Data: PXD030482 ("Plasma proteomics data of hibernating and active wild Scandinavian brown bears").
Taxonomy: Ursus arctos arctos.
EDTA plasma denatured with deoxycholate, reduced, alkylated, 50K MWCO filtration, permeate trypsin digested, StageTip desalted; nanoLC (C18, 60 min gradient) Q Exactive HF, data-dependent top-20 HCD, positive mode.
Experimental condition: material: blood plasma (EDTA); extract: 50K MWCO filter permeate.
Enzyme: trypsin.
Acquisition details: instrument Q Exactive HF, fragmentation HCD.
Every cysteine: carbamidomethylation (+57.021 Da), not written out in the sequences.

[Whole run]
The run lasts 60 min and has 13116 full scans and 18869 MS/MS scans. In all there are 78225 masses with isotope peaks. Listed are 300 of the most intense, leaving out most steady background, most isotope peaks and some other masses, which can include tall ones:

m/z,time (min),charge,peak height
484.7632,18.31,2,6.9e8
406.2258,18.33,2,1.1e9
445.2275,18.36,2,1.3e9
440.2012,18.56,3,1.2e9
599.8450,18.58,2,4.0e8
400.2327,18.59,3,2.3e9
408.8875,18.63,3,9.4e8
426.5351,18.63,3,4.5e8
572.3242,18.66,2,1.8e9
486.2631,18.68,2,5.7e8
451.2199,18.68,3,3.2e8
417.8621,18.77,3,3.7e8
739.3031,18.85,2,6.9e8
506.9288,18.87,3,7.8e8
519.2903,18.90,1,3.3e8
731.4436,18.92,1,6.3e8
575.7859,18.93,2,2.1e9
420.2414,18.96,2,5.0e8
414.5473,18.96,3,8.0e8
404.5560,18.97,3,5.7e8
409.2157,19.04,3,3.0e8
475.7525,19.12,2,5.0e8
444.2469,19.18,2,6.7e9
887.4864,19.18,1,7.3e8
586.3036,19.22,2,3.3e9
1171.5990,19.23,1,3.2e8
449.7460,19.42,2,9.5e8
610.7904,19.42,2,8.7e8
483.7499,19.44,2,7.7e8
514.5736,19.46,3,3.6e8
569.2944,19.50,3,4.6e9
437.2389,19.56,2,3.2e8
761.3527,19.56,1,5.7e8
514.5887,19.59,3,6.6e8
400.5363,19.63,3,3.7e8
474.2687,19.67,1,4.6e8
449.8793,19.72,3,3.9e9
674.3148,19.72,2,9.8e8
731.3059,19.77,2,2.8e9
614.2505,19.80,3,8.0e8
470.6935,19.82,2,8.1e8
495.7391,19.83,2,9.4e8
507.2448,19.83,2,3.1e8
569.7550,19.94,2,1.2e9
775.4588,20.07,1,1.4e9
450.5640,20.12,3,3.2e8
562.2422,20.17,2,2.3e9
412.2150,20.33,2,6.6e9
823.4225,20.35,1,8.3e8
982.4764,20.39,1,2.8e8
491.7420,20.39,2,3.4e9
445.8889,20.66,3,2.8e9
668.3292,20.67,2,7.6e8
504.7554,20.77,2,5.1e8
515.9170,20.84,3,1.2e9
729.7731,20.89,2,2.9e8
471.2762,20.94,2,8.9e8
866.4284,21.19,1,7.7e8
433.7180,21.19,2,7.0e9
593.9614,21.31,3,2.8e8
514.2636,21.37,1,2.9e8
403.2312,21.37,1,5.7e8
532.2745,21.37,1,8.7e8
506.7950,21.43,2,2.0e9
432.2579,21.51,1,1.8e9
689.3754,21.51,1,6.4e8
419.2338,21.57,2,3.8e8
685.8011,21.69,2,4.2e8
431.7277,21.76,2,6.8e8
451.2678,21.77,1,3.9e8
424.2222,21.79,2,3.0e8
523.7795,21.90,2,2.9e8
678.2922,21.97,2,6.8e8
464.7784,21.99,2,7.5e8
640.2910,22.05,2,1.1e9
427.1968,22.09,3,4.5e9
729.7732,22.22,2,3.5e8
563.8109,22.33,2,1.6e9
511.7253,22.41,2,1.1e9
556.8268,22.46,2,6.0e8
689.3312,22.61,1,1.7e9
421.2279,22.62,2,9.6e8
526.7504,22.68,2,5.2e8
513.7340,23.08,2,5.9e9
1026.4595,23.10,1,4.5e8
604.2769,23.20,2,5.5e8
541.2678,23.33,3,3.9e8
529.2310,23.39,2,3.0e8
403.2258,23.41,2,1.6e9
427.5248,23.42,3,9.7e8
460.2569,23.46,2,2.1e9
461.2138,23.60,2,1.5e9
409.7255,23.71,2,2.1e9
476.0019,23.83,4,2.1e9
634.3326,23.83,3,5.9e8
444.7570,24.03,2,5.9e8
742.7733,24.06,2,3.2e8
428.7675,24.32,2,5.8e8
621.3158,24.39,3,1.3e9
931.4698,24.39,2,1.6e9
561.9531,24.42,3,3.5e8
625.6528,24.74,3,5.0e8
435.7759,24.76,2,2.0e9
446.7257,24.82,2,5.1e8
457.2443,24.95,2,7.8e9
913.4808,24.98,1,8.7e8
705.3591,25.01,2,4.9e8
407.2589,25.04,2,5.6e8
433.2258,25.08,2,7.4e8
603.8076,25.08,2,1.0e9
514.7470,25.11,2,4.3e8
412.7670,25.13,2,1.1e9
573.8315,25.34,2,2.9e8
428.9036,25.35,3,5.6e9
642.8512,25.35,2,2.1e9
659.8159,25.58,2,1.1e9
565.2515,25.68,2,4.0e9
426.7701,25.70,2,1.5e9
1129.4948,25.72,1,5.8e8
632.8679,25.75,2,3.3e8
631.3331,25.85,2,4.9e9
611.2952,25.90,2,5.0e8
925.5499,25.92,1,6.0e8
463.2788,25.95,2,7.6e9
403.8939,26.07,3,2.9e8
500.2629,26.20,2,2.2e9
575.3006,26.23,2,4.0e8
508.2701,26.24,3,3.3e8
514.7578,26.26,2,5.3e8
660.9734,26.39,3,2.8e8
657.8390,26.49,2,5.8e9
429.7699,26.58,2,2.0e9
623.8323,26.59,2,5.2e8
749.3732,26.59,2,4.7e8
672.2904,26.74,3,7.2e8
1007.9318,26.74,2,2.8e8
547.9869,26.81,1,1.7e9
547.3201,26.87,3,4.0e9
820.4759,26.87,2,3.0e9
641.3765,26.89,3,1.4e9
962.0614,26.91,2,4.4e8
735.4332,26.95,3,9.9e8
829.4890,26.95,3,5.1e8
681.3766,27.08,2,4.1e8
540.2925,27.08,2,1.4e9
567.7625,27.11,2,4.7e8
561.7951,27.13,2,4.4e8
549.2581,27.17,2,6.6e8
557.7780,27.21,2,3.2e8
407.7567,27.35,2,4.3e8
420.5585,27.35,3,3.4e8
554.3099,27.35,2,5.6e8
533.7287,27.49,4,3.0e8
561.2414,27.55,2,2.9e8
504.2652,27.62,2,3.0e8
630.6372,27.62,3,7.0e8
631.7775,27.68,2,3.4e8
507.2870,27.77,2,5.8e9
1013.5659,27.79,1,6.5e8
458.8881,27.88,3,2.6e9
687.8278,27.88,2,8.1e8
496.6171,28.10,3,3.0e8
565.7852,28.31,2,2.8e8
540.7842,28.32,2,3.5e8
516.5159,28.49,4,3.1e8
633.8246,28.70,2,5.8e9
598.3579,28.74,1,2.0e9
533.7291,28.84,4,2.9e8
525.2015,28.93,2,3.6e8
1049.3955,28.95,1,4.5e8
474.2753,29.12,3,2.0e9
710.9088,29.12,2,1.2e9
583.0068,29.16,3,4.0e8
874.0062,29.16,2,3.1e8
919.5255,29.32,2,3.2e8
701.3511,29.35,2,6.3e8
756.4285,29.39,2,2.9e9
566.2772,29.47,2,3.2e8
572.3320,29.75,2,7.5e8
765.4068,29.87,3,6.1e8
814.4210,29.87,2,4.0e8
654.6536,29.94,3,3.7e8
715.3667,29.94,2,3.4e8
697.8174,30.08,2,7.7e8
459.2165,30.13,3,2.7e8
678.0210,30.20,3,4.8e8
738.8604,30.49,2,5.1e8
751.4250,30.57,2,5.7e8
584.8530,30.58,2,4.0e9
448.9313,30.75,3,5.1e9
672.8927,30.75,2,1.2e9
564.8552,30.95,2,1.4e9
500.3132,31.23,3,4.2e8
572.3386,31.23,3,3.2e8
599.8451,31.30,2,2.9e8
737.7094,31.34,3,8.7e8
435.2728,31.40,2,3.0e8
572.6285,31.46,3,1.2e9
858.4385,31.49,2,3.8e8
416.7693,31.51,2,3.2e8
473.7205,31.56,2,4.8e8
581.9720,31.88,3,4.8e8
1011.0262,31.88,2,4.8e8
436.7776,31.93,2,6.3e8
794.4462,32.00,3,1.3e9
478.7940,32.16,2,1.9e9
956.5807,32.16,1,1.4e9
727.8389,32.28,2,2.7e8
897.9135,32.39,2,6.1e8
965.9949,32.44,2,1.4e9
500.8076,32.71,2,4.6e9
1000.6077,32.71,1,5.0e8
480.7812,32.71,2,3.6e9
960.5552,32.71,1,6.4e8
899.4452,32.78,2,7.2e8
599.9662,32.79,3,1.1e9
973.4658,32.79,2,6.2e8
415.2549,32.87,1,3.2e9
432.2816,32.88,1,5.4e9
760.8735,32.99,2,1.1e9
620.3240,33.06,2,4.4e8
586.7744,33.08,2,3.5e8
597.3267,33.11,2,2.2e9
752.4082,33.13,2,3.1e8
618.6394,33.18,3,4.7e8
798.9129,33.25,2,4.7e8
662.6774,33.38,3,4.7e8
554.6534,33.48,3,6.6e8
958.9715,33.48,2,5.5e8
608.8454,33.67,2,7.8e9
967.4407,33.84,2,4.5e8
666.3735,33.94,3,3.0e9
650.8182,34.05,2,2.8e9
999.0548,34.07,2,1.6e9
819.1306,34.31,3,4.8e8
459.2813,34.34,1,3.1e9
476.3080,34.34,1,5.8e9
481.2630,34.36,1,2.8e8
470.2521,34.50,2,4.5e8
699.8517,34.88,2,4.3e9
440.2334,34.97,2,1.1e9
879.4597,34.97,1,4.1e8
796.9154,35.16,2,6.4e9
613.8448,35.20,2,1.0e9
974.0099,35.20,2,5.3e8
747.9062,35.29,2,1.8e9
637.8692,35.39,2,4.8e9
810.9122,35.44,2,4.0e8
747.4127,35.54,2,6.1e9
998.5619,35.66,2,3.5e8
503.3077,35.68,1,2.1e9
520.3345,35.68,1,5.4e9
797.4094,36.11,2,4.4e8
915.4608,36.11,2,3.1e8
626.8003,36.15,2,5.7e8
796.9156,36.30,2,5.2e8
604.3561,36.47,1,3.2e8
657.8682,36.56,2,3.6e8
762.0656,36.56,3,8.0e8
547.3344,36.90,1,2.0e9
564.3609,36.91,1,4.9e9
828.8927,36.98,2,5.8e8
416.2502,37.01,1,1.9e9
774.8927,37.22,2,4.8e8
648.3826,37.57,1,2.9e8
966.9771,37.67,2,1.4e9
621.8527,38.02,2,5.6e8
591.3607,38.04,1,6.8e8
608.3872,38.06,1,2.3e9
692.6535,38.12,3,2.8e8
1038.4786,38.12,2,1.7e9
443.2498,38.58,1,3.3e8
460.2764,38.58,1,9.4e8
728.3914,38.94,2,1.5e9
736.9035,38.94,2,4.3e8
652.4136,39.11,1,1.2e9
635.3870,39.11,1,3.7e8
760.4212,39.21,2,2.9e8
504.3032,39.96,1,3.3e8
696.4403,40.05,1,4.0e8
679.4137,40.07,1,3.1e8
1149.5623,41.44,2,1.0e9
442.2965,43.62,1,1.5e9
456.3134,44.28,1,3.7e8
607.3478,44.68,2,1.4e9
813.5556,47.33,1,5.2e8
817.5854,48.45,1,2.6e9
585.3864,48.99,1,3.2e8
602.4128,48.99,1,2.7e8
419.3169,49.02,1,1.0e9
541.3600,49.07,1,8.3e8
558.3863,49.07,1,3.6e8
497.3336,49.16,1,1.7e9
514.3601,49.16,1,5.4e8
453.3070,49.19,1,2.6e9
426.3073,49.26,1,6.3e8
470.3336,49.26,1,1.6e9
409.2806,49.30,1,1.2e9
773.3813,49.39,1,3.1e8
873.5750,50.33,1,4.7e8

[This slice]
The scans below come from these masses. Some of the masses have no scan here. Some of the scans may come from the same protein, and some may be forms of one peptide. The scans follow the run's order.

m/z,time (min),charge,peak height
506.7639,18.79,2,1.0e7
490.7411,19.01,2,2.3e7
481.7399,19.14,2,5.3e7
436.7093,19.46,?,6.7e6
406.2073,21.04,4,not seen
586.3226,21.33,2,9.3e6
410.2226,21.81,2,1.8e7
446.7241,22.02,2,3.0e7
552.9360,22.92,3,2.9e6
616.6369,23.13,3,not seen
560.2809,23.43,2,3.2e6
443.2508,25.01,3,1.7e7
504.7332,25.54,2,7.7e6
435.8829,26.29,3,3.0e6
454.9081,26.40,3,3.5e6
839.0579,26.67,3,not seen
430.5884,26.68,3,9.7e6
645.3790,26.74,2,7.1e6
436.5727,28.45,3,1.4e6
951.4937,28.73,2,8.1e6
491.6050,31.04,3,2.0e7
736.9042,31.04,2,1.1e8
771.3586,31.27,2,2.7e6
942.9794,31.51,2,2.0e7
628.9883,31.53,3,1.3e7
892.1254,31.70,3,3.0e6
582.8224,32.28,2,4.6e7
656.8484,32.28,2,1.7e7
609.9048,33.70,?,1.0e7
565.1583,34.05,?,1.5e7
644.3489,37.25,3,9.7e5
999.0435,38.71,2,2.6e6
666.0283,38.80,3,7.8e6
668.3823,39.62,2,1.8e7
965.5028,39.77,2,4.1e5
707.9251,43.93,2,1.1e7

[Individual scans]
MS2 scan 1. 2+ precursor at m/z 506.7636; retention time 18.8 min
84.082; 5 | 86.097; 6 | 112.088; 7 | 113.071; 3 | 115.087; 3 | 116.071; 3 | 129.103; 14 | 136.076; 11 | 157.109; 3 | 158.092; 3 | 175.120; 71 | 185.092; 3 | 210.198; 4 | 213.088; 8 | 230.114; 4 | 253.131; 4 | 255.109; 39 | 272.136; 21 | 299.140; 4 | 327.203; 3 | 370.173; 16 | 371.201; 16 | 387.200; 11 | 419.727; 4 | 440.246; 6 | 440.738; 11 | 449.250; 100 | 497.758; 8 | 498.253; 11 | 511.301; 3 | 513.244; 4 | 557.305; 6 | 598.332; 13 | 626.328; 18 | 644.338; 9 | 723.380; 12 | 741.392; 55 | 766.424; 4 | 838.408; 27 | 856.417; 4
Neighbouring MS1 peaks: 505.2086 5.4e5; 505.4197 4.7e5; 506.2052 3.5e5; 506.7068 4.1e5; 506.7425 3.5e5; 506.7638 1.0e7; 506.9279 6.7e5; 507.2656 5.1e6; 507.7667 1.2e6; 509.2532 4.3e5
Top candidate: DRPSGIPDR, confident
From: Ig-like domain-containing protein (A0A452TR62, Ursus maritimus)
Peak labels:
L/I immonium: 86.097
R-NH3 immonium: 112.088
y1-H2O: 157.109
y1-NH3: 158.092
y1: 175.120
int(PS): 185.092
int(PD): 213.088
b2-NH3: 255.109
b2: 272.136
y3-NH3: 370.173
y7^2+: 371.201
y3: 387.200
y8-H2O^2+: 440.246
y8-NH3^2+: 440.738
y8^2+: 449.250
precursor-H2O^2+: 497.758
precursor-NH3^2+: 498.253
b5: 513.244
y5: 557.305
a6: 598.332
b6: 626.328
y6: 644.338
b7: 723.380
y7: 741.392
b8: 838.408

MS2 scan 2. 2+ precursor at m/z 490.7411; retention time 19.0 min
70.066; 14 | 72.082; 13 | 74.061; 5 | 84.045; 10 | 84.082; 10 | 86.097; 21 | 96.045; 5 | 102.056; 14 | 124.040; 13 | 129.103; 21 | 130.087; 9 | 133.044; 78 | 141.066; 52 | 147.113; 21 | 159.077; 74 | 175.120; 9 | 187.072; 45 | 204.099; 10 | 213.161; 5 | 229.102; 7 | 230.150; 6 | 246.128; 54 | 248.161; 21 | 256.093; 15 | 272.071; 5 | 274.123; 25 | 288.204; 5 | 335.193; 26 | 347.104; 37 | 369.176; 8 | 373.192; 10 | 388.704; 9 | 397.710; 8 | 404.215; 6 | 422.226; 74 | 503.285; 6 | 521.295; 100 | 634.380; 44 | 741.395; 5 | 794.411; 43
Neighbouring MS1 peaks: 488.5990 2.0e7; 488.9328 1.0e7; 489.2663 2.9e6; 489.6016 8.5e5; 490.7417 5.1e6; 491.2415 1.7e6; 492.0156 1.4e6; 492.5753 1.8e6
Top candidate: GECIVSSTK, confident
From: Afamin (AFM, A0A452RML3, Ursus americanus)
Peak labels:
V immonium: 72.082
T immonium: 74.061
E-H2O immonium: 84.045
K-NH3 immonium: 84.082
L/I immonium: 86.097
E immonium: 102.056
y1-H2O: 129.103
y1-NH3: 130.087
C(cam) immonium: 133.044
y1: 147.113
a2: 159.077
b2: 187.072
int(IV): 213.161
y2-H2O: 230.150
int(CI-CO): 246.128
y2: 248.161
int(CI): 274.123
y3: 335.193
b3: 347.104
int(CIV): 373.192
y7-H2O^2+: 388.704
y7^2+: 397.710
y4-H2O: 404.215
y4: 422.226
y5-H2O: 503.285
y5: 521.295
y6: 634.380
y7: 794.411

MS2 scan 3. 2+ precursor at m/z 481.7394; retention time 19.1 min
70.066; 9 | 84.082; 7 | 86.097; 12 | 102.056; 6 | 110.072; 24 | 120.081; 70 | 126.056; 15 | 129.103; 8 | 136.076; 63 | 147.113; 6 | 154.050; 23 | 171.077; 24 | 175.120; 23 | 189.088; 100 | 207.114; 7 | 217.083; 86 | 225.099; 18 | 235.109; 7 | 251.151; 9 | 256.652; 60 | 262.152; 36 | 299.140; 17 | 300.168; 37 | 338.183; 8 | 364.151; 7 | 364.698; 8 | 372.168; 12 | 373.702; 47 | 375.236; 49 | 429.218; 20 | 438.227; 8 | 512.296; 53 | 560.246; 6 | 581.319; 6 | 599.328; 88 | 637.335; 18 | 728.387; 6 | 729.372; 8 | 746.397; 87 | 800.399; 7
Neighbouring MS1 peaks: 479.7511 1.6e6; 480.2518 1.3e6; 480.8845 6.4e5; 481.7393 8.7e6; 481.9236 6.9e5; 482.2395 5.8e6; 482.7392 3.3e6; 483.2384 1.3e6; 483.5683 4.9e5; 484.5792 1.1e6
Top candidate: no confident match

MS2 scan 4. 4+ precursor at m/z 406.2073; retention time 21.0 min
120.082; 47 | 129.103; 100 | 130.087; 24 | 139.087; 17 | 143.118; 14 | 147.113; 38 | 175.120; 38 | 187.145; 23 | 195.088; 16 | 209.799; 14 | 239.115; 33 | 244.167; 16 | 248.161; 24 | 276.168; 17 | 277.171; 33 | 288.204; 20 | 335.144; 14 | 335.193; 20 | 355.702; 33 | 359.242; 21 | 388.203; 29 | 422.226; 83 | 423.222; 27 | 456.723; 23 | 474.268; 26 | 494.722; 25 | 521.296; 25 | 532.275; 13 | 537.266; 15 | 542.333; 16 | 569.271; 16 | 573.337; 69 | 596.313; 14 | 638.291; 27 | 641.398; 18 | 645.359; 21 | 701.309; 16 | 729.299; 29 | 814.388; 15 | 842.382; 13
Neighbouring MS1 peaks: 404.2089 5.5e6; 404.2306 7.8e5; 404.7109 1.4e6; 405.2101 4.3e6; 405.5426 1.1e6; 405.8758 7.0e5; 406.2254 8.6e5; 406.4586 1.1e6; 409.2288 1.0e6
Compared with scan 2, this peptide measures about 641.33 Da heavier. Shared peaks include that scan's y1, y2, y3, y4 and y5.
Top candidate: KMPERGECIVSSTK, fairly confident
From: Afamin (AFM, A0A452RML3, Ursus americanus)
Peak labels:
y1-H2O: 129.103
y1-NH3: 130.087
y1: 147.113
y2: 248.161
y3: 335.193
y4: 422.226
b8^2+: 494.722
y5: 521.296
int(PERGE): 569.271
int(PERGEC): 729.299

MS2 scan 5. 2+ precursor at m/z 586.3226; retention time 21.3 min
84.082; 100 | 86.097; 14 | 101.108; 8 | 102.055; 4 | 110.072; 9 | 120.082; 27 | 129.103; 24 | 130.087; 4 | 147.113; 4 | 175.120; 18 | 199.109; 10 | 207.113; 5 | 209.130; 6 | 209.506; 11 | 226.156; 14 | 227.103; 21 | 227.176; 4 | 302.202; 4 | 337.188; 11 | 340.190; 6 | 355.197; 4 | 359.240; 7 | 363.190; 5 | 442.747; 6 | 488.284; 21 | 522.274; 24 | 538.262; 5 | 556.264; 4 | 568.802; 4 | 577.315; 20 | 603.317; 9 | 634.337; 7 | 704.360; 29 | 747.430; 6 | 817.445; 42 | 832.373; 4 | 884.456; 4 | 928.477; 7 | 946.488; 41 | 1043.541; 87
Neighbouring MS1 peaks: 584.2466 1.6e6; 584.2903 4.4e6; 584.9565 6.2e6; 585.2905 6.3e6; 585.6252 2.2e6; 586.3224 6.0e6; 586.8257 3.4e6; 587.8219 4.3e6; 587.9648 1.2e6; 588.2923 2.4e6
Top candidate: KPELTDEALR, confident
From: Afamin (AFM, A0A452RML3, Ursus americanus)
Peak labels:
K-NH3 immonium: 84.082
L/I immonium: 86.097
a1: 101.108
E immonium: 102.055
y1: 175.120
int(PE-CO): 199.109
b2-NH3: 209.130
b2: 226.156
int(PE): 227.103
b3-H2O: 337.188
int(PEL): 340.190
b3: 355.197
y3: 359.240
y4: 488.284
y9^2+: 522.274
int(PELTD): 556.264
precursor-H2O^2+: 577.315
y5: 603.317
y6: 704.360
y7: 817.445
y8-H2O: 928.477
y8: 946.488
y9: 1043.541

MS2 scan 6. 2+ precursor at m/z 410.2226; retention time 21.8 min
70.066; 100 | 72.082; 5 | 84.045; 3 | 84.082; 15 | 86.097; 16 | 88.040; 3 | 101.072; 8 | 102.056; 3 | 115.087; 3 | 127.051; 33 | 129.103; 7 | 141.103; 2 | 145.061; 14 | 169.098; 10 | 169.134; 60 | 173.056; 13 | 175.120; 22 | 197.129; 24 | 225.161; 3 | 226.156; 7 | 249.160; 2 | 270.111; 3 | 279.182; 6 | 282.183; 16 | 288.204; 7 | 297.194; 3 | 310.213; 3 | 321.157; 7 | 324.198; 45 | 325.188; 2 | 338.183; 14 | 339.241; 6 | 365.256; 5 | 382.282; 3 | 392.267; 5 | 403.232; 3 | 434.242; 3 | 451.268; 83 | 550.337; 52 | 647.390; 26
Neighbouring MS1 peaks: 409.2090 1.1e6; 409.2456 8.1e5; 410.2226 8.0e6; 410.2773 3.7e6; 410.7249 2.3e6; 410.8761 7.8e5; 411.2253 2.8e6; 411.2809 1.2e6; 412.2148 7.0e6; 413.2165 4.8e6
Top candidate: GDPVIYR, confident
From: Complement C5 (C5, A0A452QL31, Ursus americanus)
Peak labels:
P immonium: 70.066
V immonium: 72.082
L/I immonium: 86.097
D immonium: 88.040
a2: 145.061
int(PV-CO): 169.134
b2: 173.056
y1: 175.120
int(PV): 197.129
b3: 270.111
int(PVI): 310.213
y2-NH3: 321.157
y5^2+: 324.198
y2: 338.183
y3-NH3: 434.242
y3: 451.268
y4: 550.337
y5: 647.390

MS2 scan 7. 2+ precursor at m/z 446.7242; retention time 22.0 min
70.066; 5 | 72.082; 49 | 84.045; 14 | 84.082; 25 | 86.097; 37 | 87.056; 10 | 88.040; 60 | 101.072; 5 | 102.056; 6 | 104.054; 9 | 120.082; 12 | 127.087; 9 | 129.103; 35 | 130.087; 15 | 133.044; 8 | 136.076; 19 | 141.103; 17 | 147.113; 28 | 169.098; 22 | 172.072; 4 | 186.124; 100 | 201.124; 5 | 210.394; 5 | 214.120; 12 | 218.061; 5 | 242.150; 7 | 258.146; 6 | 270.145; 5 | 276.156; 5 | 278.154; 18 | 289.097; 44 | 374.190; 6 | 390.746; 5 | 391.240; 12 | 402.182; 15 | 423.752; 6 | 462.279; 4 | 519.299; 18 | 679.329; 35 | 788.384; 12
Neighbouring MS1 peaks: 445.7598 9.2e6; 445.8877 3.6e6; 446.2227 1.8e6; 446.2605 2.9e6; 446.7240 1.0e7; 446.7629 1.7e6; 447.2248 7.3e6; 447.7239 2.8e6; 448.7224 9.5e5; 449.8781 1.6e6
Top candidate: NVCGALMK, confident
From: Afamin (AFM, A0A452RML3, Ursus americanus)
Peak labels:
V immonium: 72.082
K-NH3 immonium: 84.082
L/I immonium: 86.097
a1: 87.056
M immonium: 104.054
y1-H2O: 129.103
y1-NH3: 130.087
C(cam) immonium: 133.044
y1: 147.113
a2: 186.124
b2: 214.120
int(CG): 218.061
int(GAL): 242.150
y2: 278.154
int(CGA): 289.097
y3: 391.240
int(CGAL): 402.182
y4: 462.279
y5: 519.299
y6: 679.329

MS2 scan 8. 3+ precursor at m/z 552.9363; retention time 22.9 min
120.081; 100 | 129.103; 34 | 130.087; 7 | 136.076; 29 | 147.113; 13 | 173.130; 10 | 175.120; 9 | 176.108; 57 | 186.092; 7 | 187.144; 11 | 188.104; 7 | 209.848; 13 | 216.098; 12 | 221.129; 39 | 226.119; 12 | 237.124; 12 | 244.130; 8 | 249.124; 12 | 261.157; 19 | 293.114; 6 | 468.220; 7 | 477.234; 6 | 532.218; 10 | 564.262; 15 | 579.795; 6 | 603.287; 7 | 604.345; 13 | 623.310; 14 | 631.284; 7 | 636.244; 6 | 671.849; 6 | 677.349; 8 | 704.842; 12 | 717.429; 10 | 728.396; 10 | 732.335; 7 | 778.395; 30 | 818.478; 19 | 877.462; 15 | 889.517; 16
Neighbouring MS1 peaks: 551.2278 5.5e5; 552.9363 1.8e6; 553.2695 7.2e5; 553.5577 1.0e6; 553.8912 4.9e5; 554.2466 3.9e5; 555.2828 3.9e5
Top candidate: FTYSSGHVTLSSENK, confident
From: Complement C5 (C5, A0A452QL31, Ursus americanus)
Peak labels:
F immonium: 120.081
y1-H2O: 129.103
y1-NH3: 130.087
Y immonium: 136.076
y1: 147.113
a2: 221.129
y2-NH3: 244.130
b2: 249.124
y2: 261.157
y4: 477.234
y5: 564.262
y11^2+: 579.795
y12^2+: 623.310
y6: 677.349
y13^2+: 704.842
y7: 778.395
y8: 877.462

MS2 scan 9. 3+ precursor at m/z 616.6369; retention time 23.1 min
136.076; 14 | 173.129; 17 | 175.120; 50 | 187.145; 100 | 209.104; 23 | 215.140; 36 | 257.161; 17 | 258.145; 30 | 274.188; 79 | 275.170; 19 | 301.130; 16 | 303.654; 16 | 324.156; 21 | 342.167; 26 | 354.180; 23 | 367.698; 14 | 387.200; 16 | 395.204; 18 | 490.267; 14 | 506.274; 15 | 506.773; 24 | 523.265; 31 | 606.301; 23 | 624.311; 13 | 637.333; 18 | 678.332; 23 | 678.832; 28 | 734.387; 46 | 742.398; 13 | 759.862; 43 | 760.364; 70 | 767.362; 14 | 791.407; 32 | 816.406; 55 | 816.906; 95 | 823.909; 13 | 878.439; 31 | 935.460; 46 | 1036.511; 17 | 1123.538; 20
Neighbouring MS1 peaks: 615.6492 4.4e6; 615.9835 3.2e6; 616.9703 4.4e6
Top candidate: HASVQTTSTGSGPFTDVR, confident
From: Fibronectin (FN1, A0A452SY29, Ursus maritimus)
Peak labels:
y1: 175.120
b2: 209.104
y2-NH3: 257.161
int(ASV): 258.145
y2: 274.188
b6-H2O^2+: 303.654
b7-H2O^2+: 354.180
y6^2+: 367.698
y7-H2O^2+: 387.200
b4: 395.204
y4: 490.267
b5: 523.265
b6-H2O: 606.301
b6: 624.311
y5: 637.333
y6: 734.387
y7: 791.407
y8: 878.439
y9: 935.460
y10: 1036.511
y11: 1123.538

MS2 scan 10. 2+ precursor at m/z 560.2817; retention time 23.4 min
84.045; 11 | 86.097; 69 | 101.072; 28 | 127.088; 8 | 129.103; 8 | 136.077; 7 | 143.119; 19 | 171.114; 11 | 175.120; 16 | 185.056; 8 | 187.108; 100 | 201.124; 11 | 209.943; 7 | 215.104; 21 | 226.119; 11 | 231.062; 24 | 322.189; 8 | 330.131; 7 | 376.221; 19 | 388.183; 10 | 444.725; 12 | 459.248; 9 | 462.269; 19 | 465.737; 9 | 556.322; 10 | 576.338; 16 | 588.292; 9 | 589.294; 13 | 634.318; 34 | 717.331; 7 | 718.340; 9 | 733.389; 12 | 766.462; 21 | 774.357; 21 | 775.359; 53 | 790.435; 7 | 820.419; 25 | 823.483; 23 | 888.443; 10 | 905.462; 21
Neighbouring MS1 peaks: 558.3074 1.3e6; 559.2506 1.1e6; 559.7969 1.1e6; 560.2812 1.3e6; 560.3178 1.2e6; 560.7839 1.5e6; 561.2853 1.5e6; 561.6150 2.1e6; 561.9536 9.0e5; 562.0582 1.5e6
Top candidate: DVDDVSITQK, leaning
From: Afamin (AFM, A0A452RML3, Ursus americanus), if the peptide is right
Peak labels:
Q-NH3 immonium: 84.045
L/I immonium: 86.097
Q immonium: 101.072
y1-H2O: 129.103
a2: 187.108
b2: 215.104
b3: 330.131
y3: 376.221
y8-NH3^2+: 444.725
y5: 576.338
y7: 790.435
y8-NH3: 888.443
y8: 905.462

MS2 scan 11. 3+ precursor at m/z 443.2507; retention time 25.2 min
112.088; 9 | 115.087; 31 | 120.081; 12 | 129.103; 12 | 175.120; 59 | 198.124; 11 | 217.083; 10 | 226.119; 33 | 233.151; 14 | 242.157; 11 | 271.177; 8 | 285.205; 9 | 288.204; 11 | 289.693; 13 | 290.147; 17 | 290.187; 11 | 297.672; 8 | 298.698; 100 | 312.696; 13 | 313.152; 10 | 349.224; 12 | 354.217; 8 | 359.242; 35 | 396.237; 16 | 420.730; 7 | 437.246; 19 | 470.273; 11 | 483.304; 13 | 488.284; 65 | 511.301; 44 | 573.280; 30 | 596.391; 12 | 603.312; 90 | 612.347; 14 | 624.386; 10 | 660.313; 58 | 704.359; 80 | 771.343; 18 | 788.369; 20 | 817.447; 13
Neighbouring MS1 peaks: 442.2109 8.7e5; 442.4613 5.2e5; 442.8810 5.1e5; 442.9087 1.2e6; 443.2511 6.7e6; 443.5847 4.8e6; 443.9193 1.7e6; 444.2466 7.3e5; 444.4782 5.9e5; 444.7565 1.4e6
Relative to scan 5, this peptide measures about 156.10 Da heavier. Shared peaks include that scan's y1, y3, y4, y5, y6 and y7. Moved by the same mass: scan 5's b3 to 511.301 (b4 here).
Top candidate: RKPELTDEALR, confident
From: Afamin (AFM, A0A452RML3, Ursus americanus)
Peak labels:
R-NH3 immonium: 112.088
y1: 175.120
int(TD): 217.083
y2-NH3: 271.177
b2: 285.205
y2: 288.204
b5^2+: 312.696
b6-H2O^2+: 354.217
y3: 359.242
b7^2+: 420.730
precursor-H2O^3+: 437.246
y4-H2O: 470.273
a4: 483.304
y4: 488.284
b4: 511.301
a5: 596.391
y5: 603.312
b5: 624.386
y6: 704.359
y7: 817.447

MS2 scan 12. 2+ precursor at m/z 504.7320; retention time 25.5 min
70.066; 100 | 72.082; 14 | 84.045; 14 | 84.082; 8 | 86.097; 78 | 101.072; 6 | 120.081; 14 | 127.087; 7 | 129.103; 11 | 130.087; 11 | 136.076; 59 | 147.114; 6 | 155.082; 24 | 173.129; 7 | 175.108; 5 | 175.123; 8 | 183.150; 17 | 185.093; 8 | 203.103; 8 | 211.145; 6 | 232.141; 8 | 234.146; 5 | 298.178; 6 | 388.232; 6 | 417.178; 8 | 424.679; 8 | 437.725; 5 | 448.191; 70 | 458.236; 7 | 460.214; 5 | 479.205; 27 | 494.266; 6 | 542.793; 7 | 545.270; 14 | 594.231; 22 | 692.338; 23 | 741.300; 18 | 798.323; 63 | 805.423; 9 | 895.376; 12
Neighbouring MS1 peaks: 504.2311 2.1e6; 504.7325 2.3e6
Top candidate: LPGFDSCGR, confident
From: Factor VII-activating protease (HABP2, A0A452QTS9, Ursus americanus)
Peak labels:
P immonium: 70.066
L/I immonium: 86.097
F immonium: 120.081
int(PG-CO): 127.087
int(PG): 155.082
a2: 183.150
b2: 211.145
y2: 232.141
int(PGFD): 417.178
y8^2+: 448.191
y4: 479.205
y5: 594.231
y6: 741.300
y7: 798.323
y8: 895.376

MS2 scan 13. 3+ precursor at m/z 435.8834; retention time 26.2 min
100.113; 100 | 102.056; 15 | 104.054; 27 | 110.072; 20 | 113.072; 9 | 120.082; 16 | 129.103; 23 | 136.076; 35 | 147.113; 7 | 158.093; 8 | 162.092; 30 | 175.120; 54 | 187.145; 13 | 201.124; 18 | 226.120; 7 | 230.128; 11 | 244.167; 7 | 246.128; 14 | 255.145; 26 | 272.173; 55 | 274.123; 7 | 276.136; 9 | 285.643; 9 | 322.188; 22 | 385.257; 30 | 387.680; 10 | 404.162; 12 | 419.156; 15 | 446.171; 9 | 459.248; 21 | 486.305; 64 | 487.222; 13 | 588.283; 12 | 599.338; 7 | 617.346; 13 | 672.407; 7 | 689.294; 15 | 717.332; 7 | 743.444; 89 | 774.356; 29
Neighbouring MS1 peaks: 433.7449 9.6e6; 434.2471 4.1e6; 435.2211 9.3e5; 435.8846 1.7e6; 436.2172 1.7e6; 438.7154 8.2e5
Top candidate: DKCLGDMTLPR, confident
From: Afamin (AFM, A0A452RML3, Ursus americanus)
Peak labels:
M immonium: 104.054
y1-NH3: 158.093
y1: 175.120
b2-H2O: 226.120
y2-NH3: 255.145
y2: 272.173
y3: 385.257
b3: 404.162
int(CLGD): 446.171
y4: 486.305
y5-H2O: 599.338
y5: 617.346
b6: 689.294

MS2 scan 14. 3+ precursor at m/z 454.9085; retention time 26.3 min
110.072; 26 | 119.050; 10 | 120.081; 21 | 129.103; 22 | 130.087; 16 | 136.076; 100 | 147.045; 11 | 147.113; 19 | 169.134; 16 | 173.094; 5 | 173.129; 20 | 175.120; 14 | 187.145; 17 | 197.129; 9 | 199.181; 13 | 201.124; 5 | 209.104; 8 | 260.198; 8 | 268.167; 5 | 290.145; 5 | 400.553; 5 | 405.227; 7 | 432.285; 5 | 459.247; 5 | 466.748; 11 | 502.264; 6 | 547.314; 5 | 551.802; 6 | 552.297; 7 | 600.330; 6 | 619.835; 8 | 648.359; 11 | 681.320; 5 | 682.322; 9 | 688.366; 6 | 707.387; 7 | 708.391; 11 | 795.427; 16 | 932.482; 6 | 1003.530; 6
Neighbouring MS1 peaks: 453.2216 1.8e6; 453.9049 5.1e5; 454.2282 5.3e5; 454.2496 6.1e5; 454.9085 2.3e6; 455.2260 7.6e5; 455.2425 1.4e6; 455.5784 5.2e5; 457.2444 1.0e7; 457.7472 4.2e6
Top candidate: YPVAHFTDATLK, confident
From: Serpin family G member 1 (SERPING1, A0A452R6N4, Ursus americanus)
Peak labels:
H immonium: 110.072
F immonium: 120.081
y1-H2O: 129.103
y1-NH3: 130.087
Y immonium: 136.076
y1: 147.113
int(PV-CO): 169.134
int(AT): 173.094
int(PV): 197.129
int(AH): 209.104
y2: 260.198
int(PVA): 268.167
y11^3+: 400.553
int(PVAH): 405.227
y4: 432.285
y8^2+: 466.748
y9^2+: 502.264
y5: 547.314
y10^2+: 551.802
int(PVAHF): 552.297
y11^2+: 600.330
y6: 648.359
y7: 795.427
y8: 932.482
y9: 1003.530

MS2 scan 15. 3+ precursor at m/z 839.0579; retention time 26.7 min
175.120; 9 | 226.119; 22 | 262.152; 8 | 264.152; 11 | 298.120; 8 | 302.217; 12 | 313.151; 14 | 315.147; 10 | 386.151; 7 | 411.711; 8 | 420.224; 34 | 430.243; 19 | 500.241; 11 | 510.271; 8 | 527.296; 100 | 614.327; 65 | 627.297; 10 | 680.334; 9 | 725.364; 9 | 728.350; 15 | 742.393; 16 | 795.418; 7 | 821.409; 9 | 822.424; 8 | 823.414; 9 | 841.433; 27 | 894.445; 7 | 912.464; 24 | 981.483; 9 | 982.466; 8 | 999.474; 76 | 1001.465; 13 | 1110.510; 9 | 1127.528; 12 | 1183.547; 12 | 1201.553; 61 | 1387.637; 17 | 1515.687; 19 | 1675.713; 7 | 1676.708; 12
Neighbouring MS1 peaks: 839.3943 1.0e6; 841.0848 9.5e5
Top candidate: LSTGMHTLASSDWQCPQSPPASR via the M+1 peak, confident
From: Complement C3-like (LOC103678737, A0A452VMC9, Ursus maritimus)
Peak labels:
y1: 175.120
int(PQ): 226.119
y2: 262.152
y5^2+: 264.152
int(PQS): 313.151
int(WQ): 315.147
int(QCP): 386.151
y8-NH3^2+: 411.711
y8^2+: 420.224
y4: 430.243
y5-NH3: 510.271
y5: 527.296
y6: 614.327
b6: 627.297
y7-NH3: 725.364
b7: 728.350
y7: 742.393
y8-NH3: 822.424
b8-H2O: 823.414
b8: 841.433
b9-H2O: 894.445
b9: 912.464
b10-H2O: 981.483
y10-NH3: 1110.510
y10: 1127.528
b12-H2O: 1183.547
b12: 1201.553
b13: 1387.637
b14: 1515.687
b15: 1675.713
b15 isotope: 1676.708

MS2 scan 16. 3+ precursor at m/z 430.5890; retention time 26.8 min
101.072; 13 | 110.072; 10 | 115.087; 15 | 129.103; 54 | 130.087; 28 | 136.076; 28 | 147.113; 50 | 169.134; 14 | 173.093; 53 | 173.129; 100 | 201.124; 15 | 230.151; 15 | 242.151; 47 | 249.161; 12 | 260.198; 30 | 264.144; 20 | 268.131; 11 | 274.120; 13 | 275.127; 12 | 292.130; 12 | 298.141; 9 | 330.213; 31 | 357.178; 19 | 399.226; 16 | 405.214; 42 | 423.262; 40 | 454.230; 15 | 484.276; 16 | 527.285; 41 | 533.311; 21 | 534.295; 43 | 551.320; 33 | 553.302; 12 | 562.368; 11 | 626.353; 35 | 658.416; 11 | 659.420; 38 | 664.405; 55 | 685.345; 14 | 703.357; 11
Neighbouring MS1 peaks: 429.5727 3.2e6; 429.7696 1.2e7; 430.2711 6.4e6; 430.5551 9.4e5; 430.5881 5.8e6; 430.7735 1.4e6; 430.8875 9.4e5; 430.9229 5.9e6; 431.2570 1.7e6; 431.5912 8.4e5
Top candidate: TKAEPVIQYLK, confident
From: Afamin (AFM, A0A452RML3, Ursus americanus)
Peak labels:
Q immonium: 101.072
y1-H2O: 129.103
y1-NH3: 130.087
Y immonium: 136.076
y1: 147.113
b2: 230.151
y2: 260.198
b5^2+: 264.144
int(AEP): 298.141
int(IQY): 405.214
y3: 423.262
b5: 527.285
y4-H2O: 533.311
y4-NH3: 534.295
y4: 551.320
b6: 626.353
y5: 664.405

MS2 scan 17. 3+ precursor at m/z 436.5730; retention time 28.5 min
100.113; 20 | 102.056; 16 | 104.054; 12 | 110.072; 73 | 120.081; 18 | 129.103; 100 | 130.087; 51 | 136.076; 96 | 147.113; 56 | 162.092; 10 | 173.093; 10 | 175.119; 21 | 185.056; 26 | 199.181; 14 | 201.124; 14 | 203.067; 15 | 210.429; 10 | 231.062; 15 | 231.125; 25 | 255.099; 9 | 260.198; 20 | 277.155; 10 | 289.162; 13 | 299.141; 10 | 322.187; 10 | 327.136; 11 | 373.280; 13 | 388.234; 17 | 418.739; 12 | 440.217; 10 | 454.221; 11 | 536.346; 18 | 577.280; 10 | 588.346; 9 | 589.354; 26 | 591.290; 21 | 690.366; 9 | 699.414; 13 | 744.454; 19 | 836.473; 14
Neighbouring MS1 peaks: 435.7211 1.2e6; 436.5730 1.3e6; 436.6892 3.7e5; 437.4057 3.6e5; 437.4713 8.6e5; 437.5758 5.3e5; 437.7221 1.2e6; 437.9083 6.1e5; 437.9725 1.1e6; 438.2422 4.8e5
Top candidate: DDLKHYYLIK, confident
From: a variant or close relative of Afamin (AFM, A0A452RML3, Ursus americanus)
Peak labels:
H immonium: 110.072
y1-H2O: 129.103
y1-NH3: 130.087
Y immonium: 136.076
y1: 147.113
a2: 203.067
b2: 231.062
y2: 260.198
int(YL): 277.155
int(YY-CO): 299.141
int(YY): 327.136
y3: 373.280
y6^2+: 418.739
int(YYL): 440.217
y4: 536.346
int(HYYL): 577.280
b5-H2O: 591.290
y5: 699.414
y6: 836.473

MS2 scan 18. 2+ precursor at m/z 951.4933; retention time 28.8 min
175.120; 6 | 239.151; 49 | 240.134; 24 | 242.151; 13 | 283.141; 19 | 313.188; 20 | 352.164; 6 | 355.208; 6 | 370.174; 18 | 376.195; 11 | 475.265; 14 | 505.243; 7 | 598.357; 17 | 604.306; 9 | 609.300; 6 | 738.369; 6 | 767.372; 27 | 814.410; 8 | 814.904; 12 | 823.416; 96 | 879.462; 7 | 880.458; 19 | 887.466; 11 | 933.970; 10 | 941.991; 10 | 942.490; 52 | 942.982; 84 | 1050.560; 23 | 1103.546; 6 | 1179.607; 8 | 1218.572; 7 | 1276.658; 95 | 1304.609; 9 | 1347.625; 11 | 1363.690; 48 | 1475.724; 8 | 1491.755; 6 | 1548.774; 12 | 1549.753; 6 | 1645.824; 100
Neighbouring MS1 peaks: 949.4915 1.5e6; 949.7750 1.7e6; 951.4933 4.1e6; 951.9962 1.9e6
Top candidate: QKPGQSPEGLIYEVSNR, confident
From: Ig-like domain-containing protein (A0A452TS39, Ursus maritimus)
Peak labels:
y1: 175.120
b2-H2O: 239.151
b2-NH3: 240.134
int(PGQ): 283.141
int(PGQS): 370.174
y3: 376.195
y4: 475.265
y5: 604.306
b6-NH3: 609.300
y6: 767.372
y15-H2O^2+: 814.410
y15-NH3^2+: 814.904
y15^2+: 823.416
y7: 880.458
y16^2+: 887.466
precursor-H2O^2+: 942.490
precursor-NH3^2+: 942.982
y9: 1050.560
y10: 1179.607
y11: 1276.658
y12: 1363.690
y13: 1491.755
y14: 1548.774
y15: 1645.824

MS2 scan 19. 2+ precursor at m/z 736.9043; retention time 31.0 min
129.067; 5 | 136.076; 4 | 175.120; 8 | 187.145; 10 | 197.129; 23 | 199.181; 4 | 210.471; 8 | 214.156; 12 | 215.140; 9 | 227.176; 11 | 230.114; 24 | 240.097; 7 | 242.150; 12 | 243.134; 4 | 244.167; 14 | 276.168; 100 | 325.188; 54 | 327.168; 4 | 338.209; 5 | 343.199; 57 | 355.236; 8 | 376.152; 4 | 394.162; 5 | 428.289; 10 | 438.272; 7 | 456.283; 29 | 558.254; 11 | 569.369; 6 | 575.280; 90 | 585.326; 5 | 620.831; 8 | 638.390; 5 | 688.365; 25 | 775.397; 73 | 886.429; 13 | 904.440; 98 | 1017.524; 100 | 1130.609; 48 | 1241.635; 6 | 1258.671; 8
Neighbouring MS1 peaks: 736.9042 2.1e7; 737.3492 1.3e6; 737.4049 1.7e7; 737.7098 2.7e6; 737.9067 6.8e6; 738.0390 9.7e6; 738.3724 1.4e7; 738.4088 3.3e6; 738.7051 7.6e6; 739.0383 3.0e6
Top candidate: ITQLLESLPSDTR, confident
From: Serpin family G member 1 (SERPING1, A0A452R6N4, Ursus americanus)
Peak labels:
y1: 175.120
a2: 187.145
b2-H2O: 197.129
int(LL-CO): 199.181
int(QL-CO): 214.156
b2: 215.140
int(LL): 227.176
int(TQ): 230.114
int(QL): 242.150
int(LE): 243.134
y2: 276.168
b3-H2O: 325.188
b3: 343.199
int(QLL): 355.236
a4: 428.289
b4-H2O: 438.272
b4: 456.283
y5-NH3: 558.254
b5: 569.369
y5: 575.280
y11-H2O^2+: 620.831
y6: 688.365
y7: 775.397
y8-H2O: 886.429
y8: 904.440
y9: 1017.524
y10: 1130.609
y11-NH3: 1241.635
y11: 1258.671

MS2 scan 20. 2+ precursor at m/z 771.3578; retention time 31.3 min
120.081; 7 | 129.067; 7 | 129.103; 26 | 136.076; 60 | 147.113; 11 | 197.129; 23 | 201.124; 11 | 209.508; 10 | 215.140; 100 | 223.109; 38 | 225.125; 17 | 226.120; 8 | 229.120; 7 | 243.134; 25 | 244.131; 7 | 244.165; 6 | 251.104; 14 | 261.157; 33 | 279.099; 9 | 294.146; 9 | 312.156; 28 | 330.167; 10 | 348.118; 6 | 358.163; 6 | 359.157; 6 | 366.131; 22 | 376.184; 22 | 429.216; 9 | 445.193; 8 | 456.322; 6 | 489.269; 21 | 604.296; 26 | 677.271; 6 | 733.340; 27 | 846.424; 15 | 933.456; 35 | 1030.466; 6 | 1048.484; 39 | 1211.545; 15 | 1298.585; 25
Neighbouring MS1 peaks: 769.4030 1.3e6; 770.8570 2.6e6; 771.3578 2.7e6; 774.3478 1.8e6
Top candidate: ELSYDSLEDLDNK via the M+1 peak, confident
From: Complement C5 (C5, A0A452QL31, Ursus americanus)
Peak labels:
y1-H2O: 129.103
Y immonium: 136.076
y1: 147.113
int(LS): 201.124
a2: 215.140
int(SY-CO): 223.109
b2-H2O: 225.125
int(DL): 229.120
b2: 243.134
y2-NH3: 244.131
int(SY): 251.104
y2: 261.157
int(YD): 279.099
b3-H2O: 312.156
b3: 330.167
int(SYD-H2O): 348.118
int(LED): 358.163
y3-NH3: 359.157
int(SYD): 366.131
y3: 376.184
int(DSLE): 445.193
y4: 489.269
y5: 604.296
y6: 733.340
y7: 846.424
y8: 933.456
y9-H2O: 1030.466
y9: 1048.484
y10: 1211.545
y11: 1298.585

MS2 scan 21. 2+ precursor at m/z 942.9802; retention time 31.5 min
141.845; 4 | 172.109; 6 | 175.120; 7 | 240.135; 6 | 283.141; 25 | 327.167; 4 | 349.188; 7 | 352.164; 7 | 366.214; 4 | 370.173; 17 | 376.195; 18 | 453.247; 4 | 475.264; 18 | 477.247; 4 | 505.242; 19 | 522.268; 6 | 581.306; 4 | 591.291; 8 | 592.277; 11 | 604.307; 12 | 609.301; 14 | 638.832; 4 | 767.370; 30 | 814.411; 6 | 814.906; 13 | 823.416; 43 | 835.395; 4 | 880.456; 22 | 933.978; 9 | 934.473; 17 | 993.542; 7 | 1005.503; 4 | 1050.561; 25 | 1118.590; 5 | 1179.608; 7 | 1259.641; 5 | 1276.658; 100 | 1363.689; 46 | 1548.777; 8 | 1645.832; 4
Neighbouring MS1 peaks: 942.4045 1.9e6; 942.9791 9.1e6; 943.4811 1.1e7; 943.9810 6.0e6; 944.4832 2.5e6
Against scan 18, this peptide measures about 17.03 Da lighter. Shared peaks include that scan's y7, y9, y10, y11, y12, y14, y15 and y15^2+.
Top candidate: (pyro)-QKPGQSPEGLIYEVSNR, confident
From: Ig-like domain-containing protein (A0A452TS39, Ursus maritimus)
Peak labels:
y1: 175.120
b2: 240.135
int(PGQ): 283.141
int(PGQS): 370.173
y3: 376.195
y4: 475.264
b5-NH3: 505.242
b5: 522.268
y10-H2O^2+: 581.306
b6-H2O: 591.291
b6-NH3: 592.277
y5: 604.307
b6: 609.301
y11^2+: 638.832
y6: 767.370
y15-H2O^2+: 814.411
y15-NH3^2+: 814.906
y15^2+: 823.416
b8: 835.395
y7: 880.456
precursor-H2O^2+: 933.978
precursor-NH3^2+: 934.473
y8: 993.542
b10: 1005.503
y9: 1050.561
b11: 1118.590
y10: 1179.608
y11-NH3: 1259.641
y11: 1276.658
y12: 1363.689
y14: 1548.777
y15: 1645.832

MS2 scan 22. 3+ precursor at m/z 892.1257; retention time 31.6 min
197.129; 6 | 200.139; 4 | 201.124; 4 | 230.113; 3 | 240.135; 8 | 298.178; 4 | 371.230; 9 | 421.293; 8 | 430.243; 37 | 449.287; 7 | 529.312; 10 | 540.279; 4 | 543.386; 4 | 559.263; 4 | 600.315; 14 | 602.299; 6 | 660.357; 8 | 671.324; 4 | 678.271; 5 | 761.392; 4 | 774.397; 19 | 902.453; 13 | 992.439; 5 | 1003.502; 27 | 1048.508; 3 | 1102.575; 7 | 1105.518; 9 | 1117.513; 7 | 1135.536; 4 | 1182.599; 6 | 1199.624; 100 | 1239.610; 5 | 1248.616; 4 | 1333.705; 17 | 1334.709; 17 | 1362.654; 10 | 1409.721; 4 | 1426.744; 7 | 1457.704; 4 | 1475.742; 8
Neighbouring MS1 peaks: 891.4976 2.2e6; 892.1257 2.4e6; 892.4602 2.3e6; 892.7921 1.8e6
Top candidate: EKLPDSSYQSINIPVTQNMVPSAR, confident
From: Complement C5 (C5, A0A452QL31, Ursus americanus)
Peak labels:
int(PV): 197.129
int(SI): 201.124
int(TQ): 230.113
b2-H2O: 240.135
int(PVT): 298.178
b3: 371.230
y4: 430.243
y5: 529.312
int(PVTQN): 540.279
b10-H2O^2+: 559.263
y11^2+: 600.315
y6: 660.357
int(PVTQNM): 671.324
int(PDSSYQ): 678.271
y7: 774.397
y8: 902.453
y9: 1003.502
b9: 1048.508
y10: 1102.575
b10-H2O: 1117.513
b10: 1135.536
y11-NH3: 1182.599
y11: 1199.624
b11: 1248.616
b12: 1362.654
y13-NH3: 1409.721
y13: 1426.744
b13: 1475.742

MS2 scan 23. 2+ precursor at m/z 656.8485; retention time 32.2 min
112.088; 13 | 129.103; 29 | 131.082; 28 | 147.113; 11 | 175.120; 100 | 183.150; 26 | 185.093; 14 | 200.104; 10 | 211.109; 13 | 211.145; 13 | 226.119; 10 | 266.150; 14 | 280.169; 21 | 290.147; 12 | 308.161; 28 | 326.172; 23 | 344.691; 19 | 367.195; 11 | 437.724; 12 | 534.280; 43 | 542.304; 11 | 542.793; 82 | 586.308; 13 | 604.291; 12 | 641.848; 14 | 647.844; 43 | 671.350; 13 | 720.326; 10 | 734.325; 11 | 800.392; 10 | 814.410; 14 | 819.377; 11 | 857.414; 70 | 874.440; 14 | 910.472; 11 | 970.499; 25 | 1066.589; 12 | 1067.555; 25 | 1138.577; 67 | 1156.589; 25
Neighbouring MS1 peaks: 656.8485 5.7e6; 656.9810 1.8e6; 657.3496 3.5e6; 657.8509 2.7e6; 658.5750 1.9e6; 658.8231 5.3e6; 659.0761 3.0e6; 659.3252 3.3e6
Top candidate: no peptide assigned

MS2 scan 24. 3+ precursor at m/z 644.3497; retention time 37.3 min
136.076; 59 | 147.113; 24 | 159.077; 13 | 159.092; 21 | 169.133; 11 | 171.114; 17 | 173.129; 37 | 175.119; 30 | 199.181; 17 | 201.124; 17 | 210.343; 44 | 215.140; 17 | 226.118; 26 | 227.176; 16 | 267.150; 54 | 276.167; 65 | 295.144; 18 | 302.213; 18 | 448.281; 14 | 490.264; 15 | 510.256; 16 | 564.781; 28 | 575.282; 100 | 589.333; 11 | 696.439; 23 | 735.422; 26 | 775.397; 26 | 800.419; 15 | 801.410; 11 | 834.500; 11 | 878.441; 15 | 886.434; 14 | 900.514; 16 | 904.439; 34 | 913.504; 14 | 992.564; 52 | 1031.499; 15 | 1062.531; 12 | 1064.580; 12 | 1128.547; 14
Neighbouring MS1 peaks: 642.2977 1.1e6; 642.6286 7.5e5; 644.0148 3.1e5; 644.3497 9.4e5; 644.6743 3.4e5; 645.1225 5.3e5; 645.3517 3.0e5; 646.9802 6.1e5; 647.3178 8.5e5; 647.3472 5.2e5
Top candidate: TNNKITQLLESLPSDTR via the M+1 peak, fairly confident
From: Serpin family G member 1 (SERPING1, A0A452R6N4, Ursus americanus)
Peak labels:
y1: 175.119
y2: 276.167
y5: 575.282
y7: 775.397
y8-H2O: 886.434
y8: 904.439
b8: 913.504

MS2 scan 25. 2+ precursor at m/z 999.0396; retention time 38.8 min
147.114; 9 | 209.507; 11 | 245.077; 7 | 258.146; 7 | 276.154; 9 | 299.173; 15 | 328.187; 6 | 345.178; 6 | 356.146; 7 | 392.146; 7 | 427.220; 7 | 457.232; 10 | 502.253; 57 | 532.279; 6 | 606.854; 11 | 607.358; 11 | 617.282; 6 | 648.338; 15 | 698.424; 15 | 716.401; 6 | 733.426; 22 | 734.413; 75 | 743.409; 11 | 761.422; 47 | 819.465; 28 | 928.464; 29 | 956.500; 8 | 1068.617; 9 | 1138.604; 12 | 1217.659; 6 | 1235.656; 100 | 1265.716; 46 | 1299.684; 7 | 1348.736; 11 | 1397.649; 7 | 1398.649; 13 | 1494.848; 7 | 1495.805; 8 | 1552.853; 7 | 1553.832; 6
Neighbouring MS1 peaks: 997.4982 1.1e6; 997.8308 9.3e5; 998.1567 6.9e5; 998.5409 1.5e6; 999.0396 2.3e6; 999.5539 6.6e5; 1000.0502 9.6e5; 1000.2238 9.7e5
Top candidate: KTDVGFLPPLPTLDPEEK via the M+1 peak, confident
From: Afamin (AFM, A0A452RML3, Ursus americanus)
Peak labels:
y1: 147.114
y2-H2O: 258.146
y2: 276.154
b3: 345.178
int(PEE): 356.146
b4-NH3: 427.220
y4: 502.253
y5: 617.282
b6: 648.338
a7: 733.426
b7-H2O: 743.409
b7: 761.422
y8: 928.464
b10: 1068.617
y10: 1138.604
y11: 1235.656
y12: 1348.736
y13: 1495.805

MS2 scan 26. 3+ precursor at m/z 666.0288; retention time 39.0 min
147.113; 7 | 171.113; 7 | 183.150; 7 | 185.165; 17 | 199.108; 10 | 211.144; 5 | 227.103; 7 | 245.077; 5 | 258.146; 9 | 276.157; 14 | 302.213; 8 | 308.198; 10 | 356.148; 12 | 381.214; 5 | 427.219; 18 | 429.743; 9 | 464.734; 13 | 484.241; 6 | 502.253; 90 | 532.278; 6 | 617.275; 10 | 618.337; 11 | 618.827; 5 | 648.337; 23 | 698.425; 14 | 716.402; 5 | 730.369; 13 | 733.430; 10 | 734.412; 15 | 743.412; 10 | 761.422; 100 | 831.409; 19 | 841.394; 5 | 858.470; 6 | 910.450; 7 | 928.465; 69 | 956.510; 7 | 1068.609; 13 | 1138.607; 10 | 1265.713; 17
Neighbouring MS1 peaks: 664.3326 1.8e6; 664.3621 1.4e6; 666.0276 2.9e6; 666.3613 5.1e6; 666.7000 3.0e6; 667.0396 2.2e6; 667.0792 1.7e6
Top candidate: KTDVGFLPPLPTLDPEEK, confident
From: Afamin (AFM, A0A452RML3, Ursus americanus)
Peak labels:
y1: 147.113
int(PT-CO): 171.113
int(LP-CO): 183.150
int(PT): 199.108
int(LP): 211.144
int(PE): 227.103
y2-H2O: 258.146
y2: 276.157
int(LPP): 308.198
int(PEE): 356.148
b7^2+: 381.214
b4-NH3: 427.219
b8^2+: 429.743
y8^2+: 464.734
b5-NH3: 484.241
y4: 502.253
y5: 617.275
y11^2+: 618.337
b6: 648.337
y6: 730.369
a7: 733.430
b7-H2O: 743.412
b7: 761.422
y7: 831.409
b8: 858.470
y8-H2O: 910.450
y8: 928.465
b10: 1068.609
y10: 1138.607

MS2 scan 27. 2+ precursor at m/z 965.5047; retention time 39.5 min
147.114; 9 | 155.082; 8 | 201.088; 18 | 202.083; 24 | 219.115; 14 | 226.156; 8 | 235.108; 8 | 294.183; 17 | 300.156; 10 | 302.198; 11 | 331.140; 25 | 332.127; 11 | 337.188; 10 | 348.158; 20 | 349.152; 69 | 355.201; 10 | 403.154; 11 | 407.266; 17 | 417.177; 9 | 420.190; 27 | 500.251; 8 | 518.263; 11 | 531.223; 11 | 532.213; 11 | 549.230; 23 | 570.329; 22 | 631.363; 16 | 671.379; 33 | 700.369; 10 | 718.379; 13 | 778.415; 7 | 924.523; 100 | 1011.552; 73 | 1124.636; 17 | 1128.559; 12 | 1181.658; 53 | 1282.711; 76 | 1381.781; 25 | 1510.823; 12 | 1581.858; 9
Top candidate: NSFAEVTGLSPGVTYLFK, confident
From: Fibronectin (FN1, A0A452SY29, Ursus maritimus)
Peak labels:
y1: 147.114
int(PG): 155.082
int(AE): 201.088
b2: 202.083
int(FA): 219.115
int(SF): 235.108
y2: 294.183
int(AEV): 300.156
b3-H2O: 331.140
b3-NH3: 332.127
int(FAE): 348.158
b3: 349.152
int(GLSP): 355.201
y3: 407.266
b4: 420.190
int(PGVTY): 518.263
b5-H2O: 531.223
b5: 549.230
y4: 570.329
y5: 671.379
y8: 924.523
y9: 1011.552
y10: 1124.636
y11: 1181.658
y12: 1282.711
y13: 1381.781
y14: 1510.823
y15: 1581.858

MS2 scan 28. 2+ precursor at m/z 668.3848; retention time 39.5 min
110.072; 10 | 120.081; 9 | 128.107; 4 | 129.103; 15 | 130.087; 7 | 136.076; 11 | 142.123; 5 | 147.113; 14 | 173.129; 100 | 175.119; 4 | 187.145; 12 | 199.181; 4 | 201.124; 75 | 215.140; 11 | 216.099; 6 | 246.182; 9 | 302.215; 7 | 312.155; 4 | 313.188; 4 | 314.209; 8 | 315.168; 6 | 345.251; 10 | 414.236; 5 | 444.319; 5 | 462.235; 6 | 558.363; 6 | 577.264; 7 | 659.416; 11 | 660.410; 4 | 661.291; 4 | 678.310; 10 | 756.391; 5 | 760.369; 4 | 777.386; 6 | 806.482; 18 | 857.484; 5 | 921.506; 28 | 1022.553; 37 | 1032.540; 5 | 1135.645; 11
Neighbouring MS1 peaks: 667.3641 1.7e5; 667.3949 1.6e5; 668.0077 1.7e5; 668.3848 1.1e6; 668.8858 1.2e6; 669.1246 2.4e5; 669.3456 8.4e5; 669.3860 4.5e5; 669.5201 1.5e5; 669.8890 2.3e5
Top candidate: SLLTDFTNVVVK, confident
From: Afamin (AFM, A0A452RML3, Ursus americanus)
Peak labels:
F immonium: 120.081
y1-H2O: 129.103
y1-NH3: 130.087
y1: 147.113
a2: 173.129
int(LT-CO): 187.145
b2: 201.124
int(LT): 215.140
int(TN): 216.099
y2: 246.182
int(NVV): 313.188
b3: 314.209
int(TNV): 315.168
y3: 345.251
int(TNVV): 414.236
y4: 444.319
int(FTNV): 462.235
y5: 558.363
y6: 659.416
y7: 806.482
y8: 921.506
y9: 1022.553
y10: 1135.645

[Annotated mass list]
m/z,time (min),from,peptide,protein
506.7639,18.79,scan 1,DRPSGIPDR,Ig-like domain-containing protein (A0A452TR62)
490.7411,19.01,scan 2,GECIVSSTK,AFM
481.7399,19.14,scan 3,unlabelled,-
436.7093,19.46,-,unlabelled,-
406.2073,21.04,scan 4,KMPERGECIVSSTK,AFM
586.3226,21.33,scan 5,KPELTDEALR,AFM
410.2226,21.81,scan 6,GDPVIYR,Complement C5 (A0A452QL31)
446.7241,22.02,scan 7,NVCGALMK,AFM
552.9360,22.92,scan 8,FTYSSGHVTLSSENK,Complement C5 (A0A452QL31)
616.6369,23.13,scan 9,HASVQTTSTGSGPFTDVR,FN1
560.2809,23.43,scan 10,DVDDVSITQK (uncertain),"AFM, if the peptide is right"
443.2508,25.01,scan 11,RKPELTDEALR,AFM
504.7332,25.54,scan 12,LPGFDSCGR,HABP2
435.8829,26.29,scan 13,DKCLGDMTLPR,AFM
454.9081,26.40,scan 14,YPVAHFTDATLK,SERPING1
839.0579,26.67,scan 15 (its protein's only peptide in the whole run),LSTGMHTLASSDWQCPQSPPASR via the M+1 peak,Complement C3-like (A0A452VMC9) (rests on one peptide)
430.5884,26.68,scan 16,TKAEPVIQYLK,AFM
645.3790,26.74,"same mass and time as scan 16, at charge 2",TKAEPVIQYLK,AFM
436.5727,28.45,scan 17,DDLKHYYLIK,a variant or close relative of AFM
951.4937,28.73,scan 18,QKPGQSPEGLIYEVSNR,Ig-like domain-containing protein (A0A452TS39)
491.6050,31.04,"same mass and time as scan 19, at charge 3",ITQLLESLPSDTR,SERPING1
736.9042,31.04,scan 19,ITQLLESLPSDTR,SERPING1
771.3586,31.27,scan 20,ELSYDSLEDLDNK via the M+1 peak,Complement C5 (A0A452QL31)
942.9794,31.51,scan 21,(pyro)-QKPGQSPEGLIYEVSNR,Ig-like domain-containing protein (A0A452TS39)
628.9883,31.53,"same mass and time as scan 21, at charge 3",(pyro)-QKPGQSPEGLIYEVSNR,Ig-like domain-containing protein (A0A452TS39)
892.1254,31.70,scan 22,EKLPDSSYQSINIPVTQNMVPSAR,Complement C5 (A0A452QL31)
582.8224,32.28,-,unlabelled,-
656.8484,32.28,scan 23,unlabelled,-
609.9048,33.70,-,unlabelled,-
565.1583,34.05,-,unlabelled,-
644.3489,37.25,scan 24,TNNKITQLLESLPSDTR via the M+1 peak,SERPING1
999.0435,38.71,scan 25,KTDVGFLPPLPTLDPEEK via the M+1 peak,AFM
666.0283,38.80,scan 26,KTDVGFLPPLPTLDPEEK,AFM
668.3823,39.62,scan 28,SLLTDFTNVVVK,AFM
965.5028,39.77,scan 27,NSFAEVTGLSPGVTYLFK,FN1
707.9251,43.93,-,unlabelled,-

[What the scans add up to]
- Scans 2, 4, 5, 7, 11, 13, 16, 17, 25, 26 and 28: 10 peptides of Afamin (AFM, A0A452RML3, Ursus americanus) or of its close relatives. Scan 10 may belong here too.
- Scans 6, 8, 20 and 22: 4 peptides of Complement C5 (C5, A0A452QL31, Ursus americanus). These scans cover residues 64-78, 309-321, 516-539 and 1220-1226 of its 1694 residues.
- Scans 9 and 27: 2 peptides of Fibronectin (FN1, A0A452SY29, Ursus maritimus). These scans cover residues 273-290 and 959-976 of its 2476 residues.
- Scans 14, 19 and 24: 3 peptides of Serpin family G member 1 (SERPING1, A0A452R6N4, Ursus americanus). These scans cover residues 271-287 and 342-353 of its 512 residues.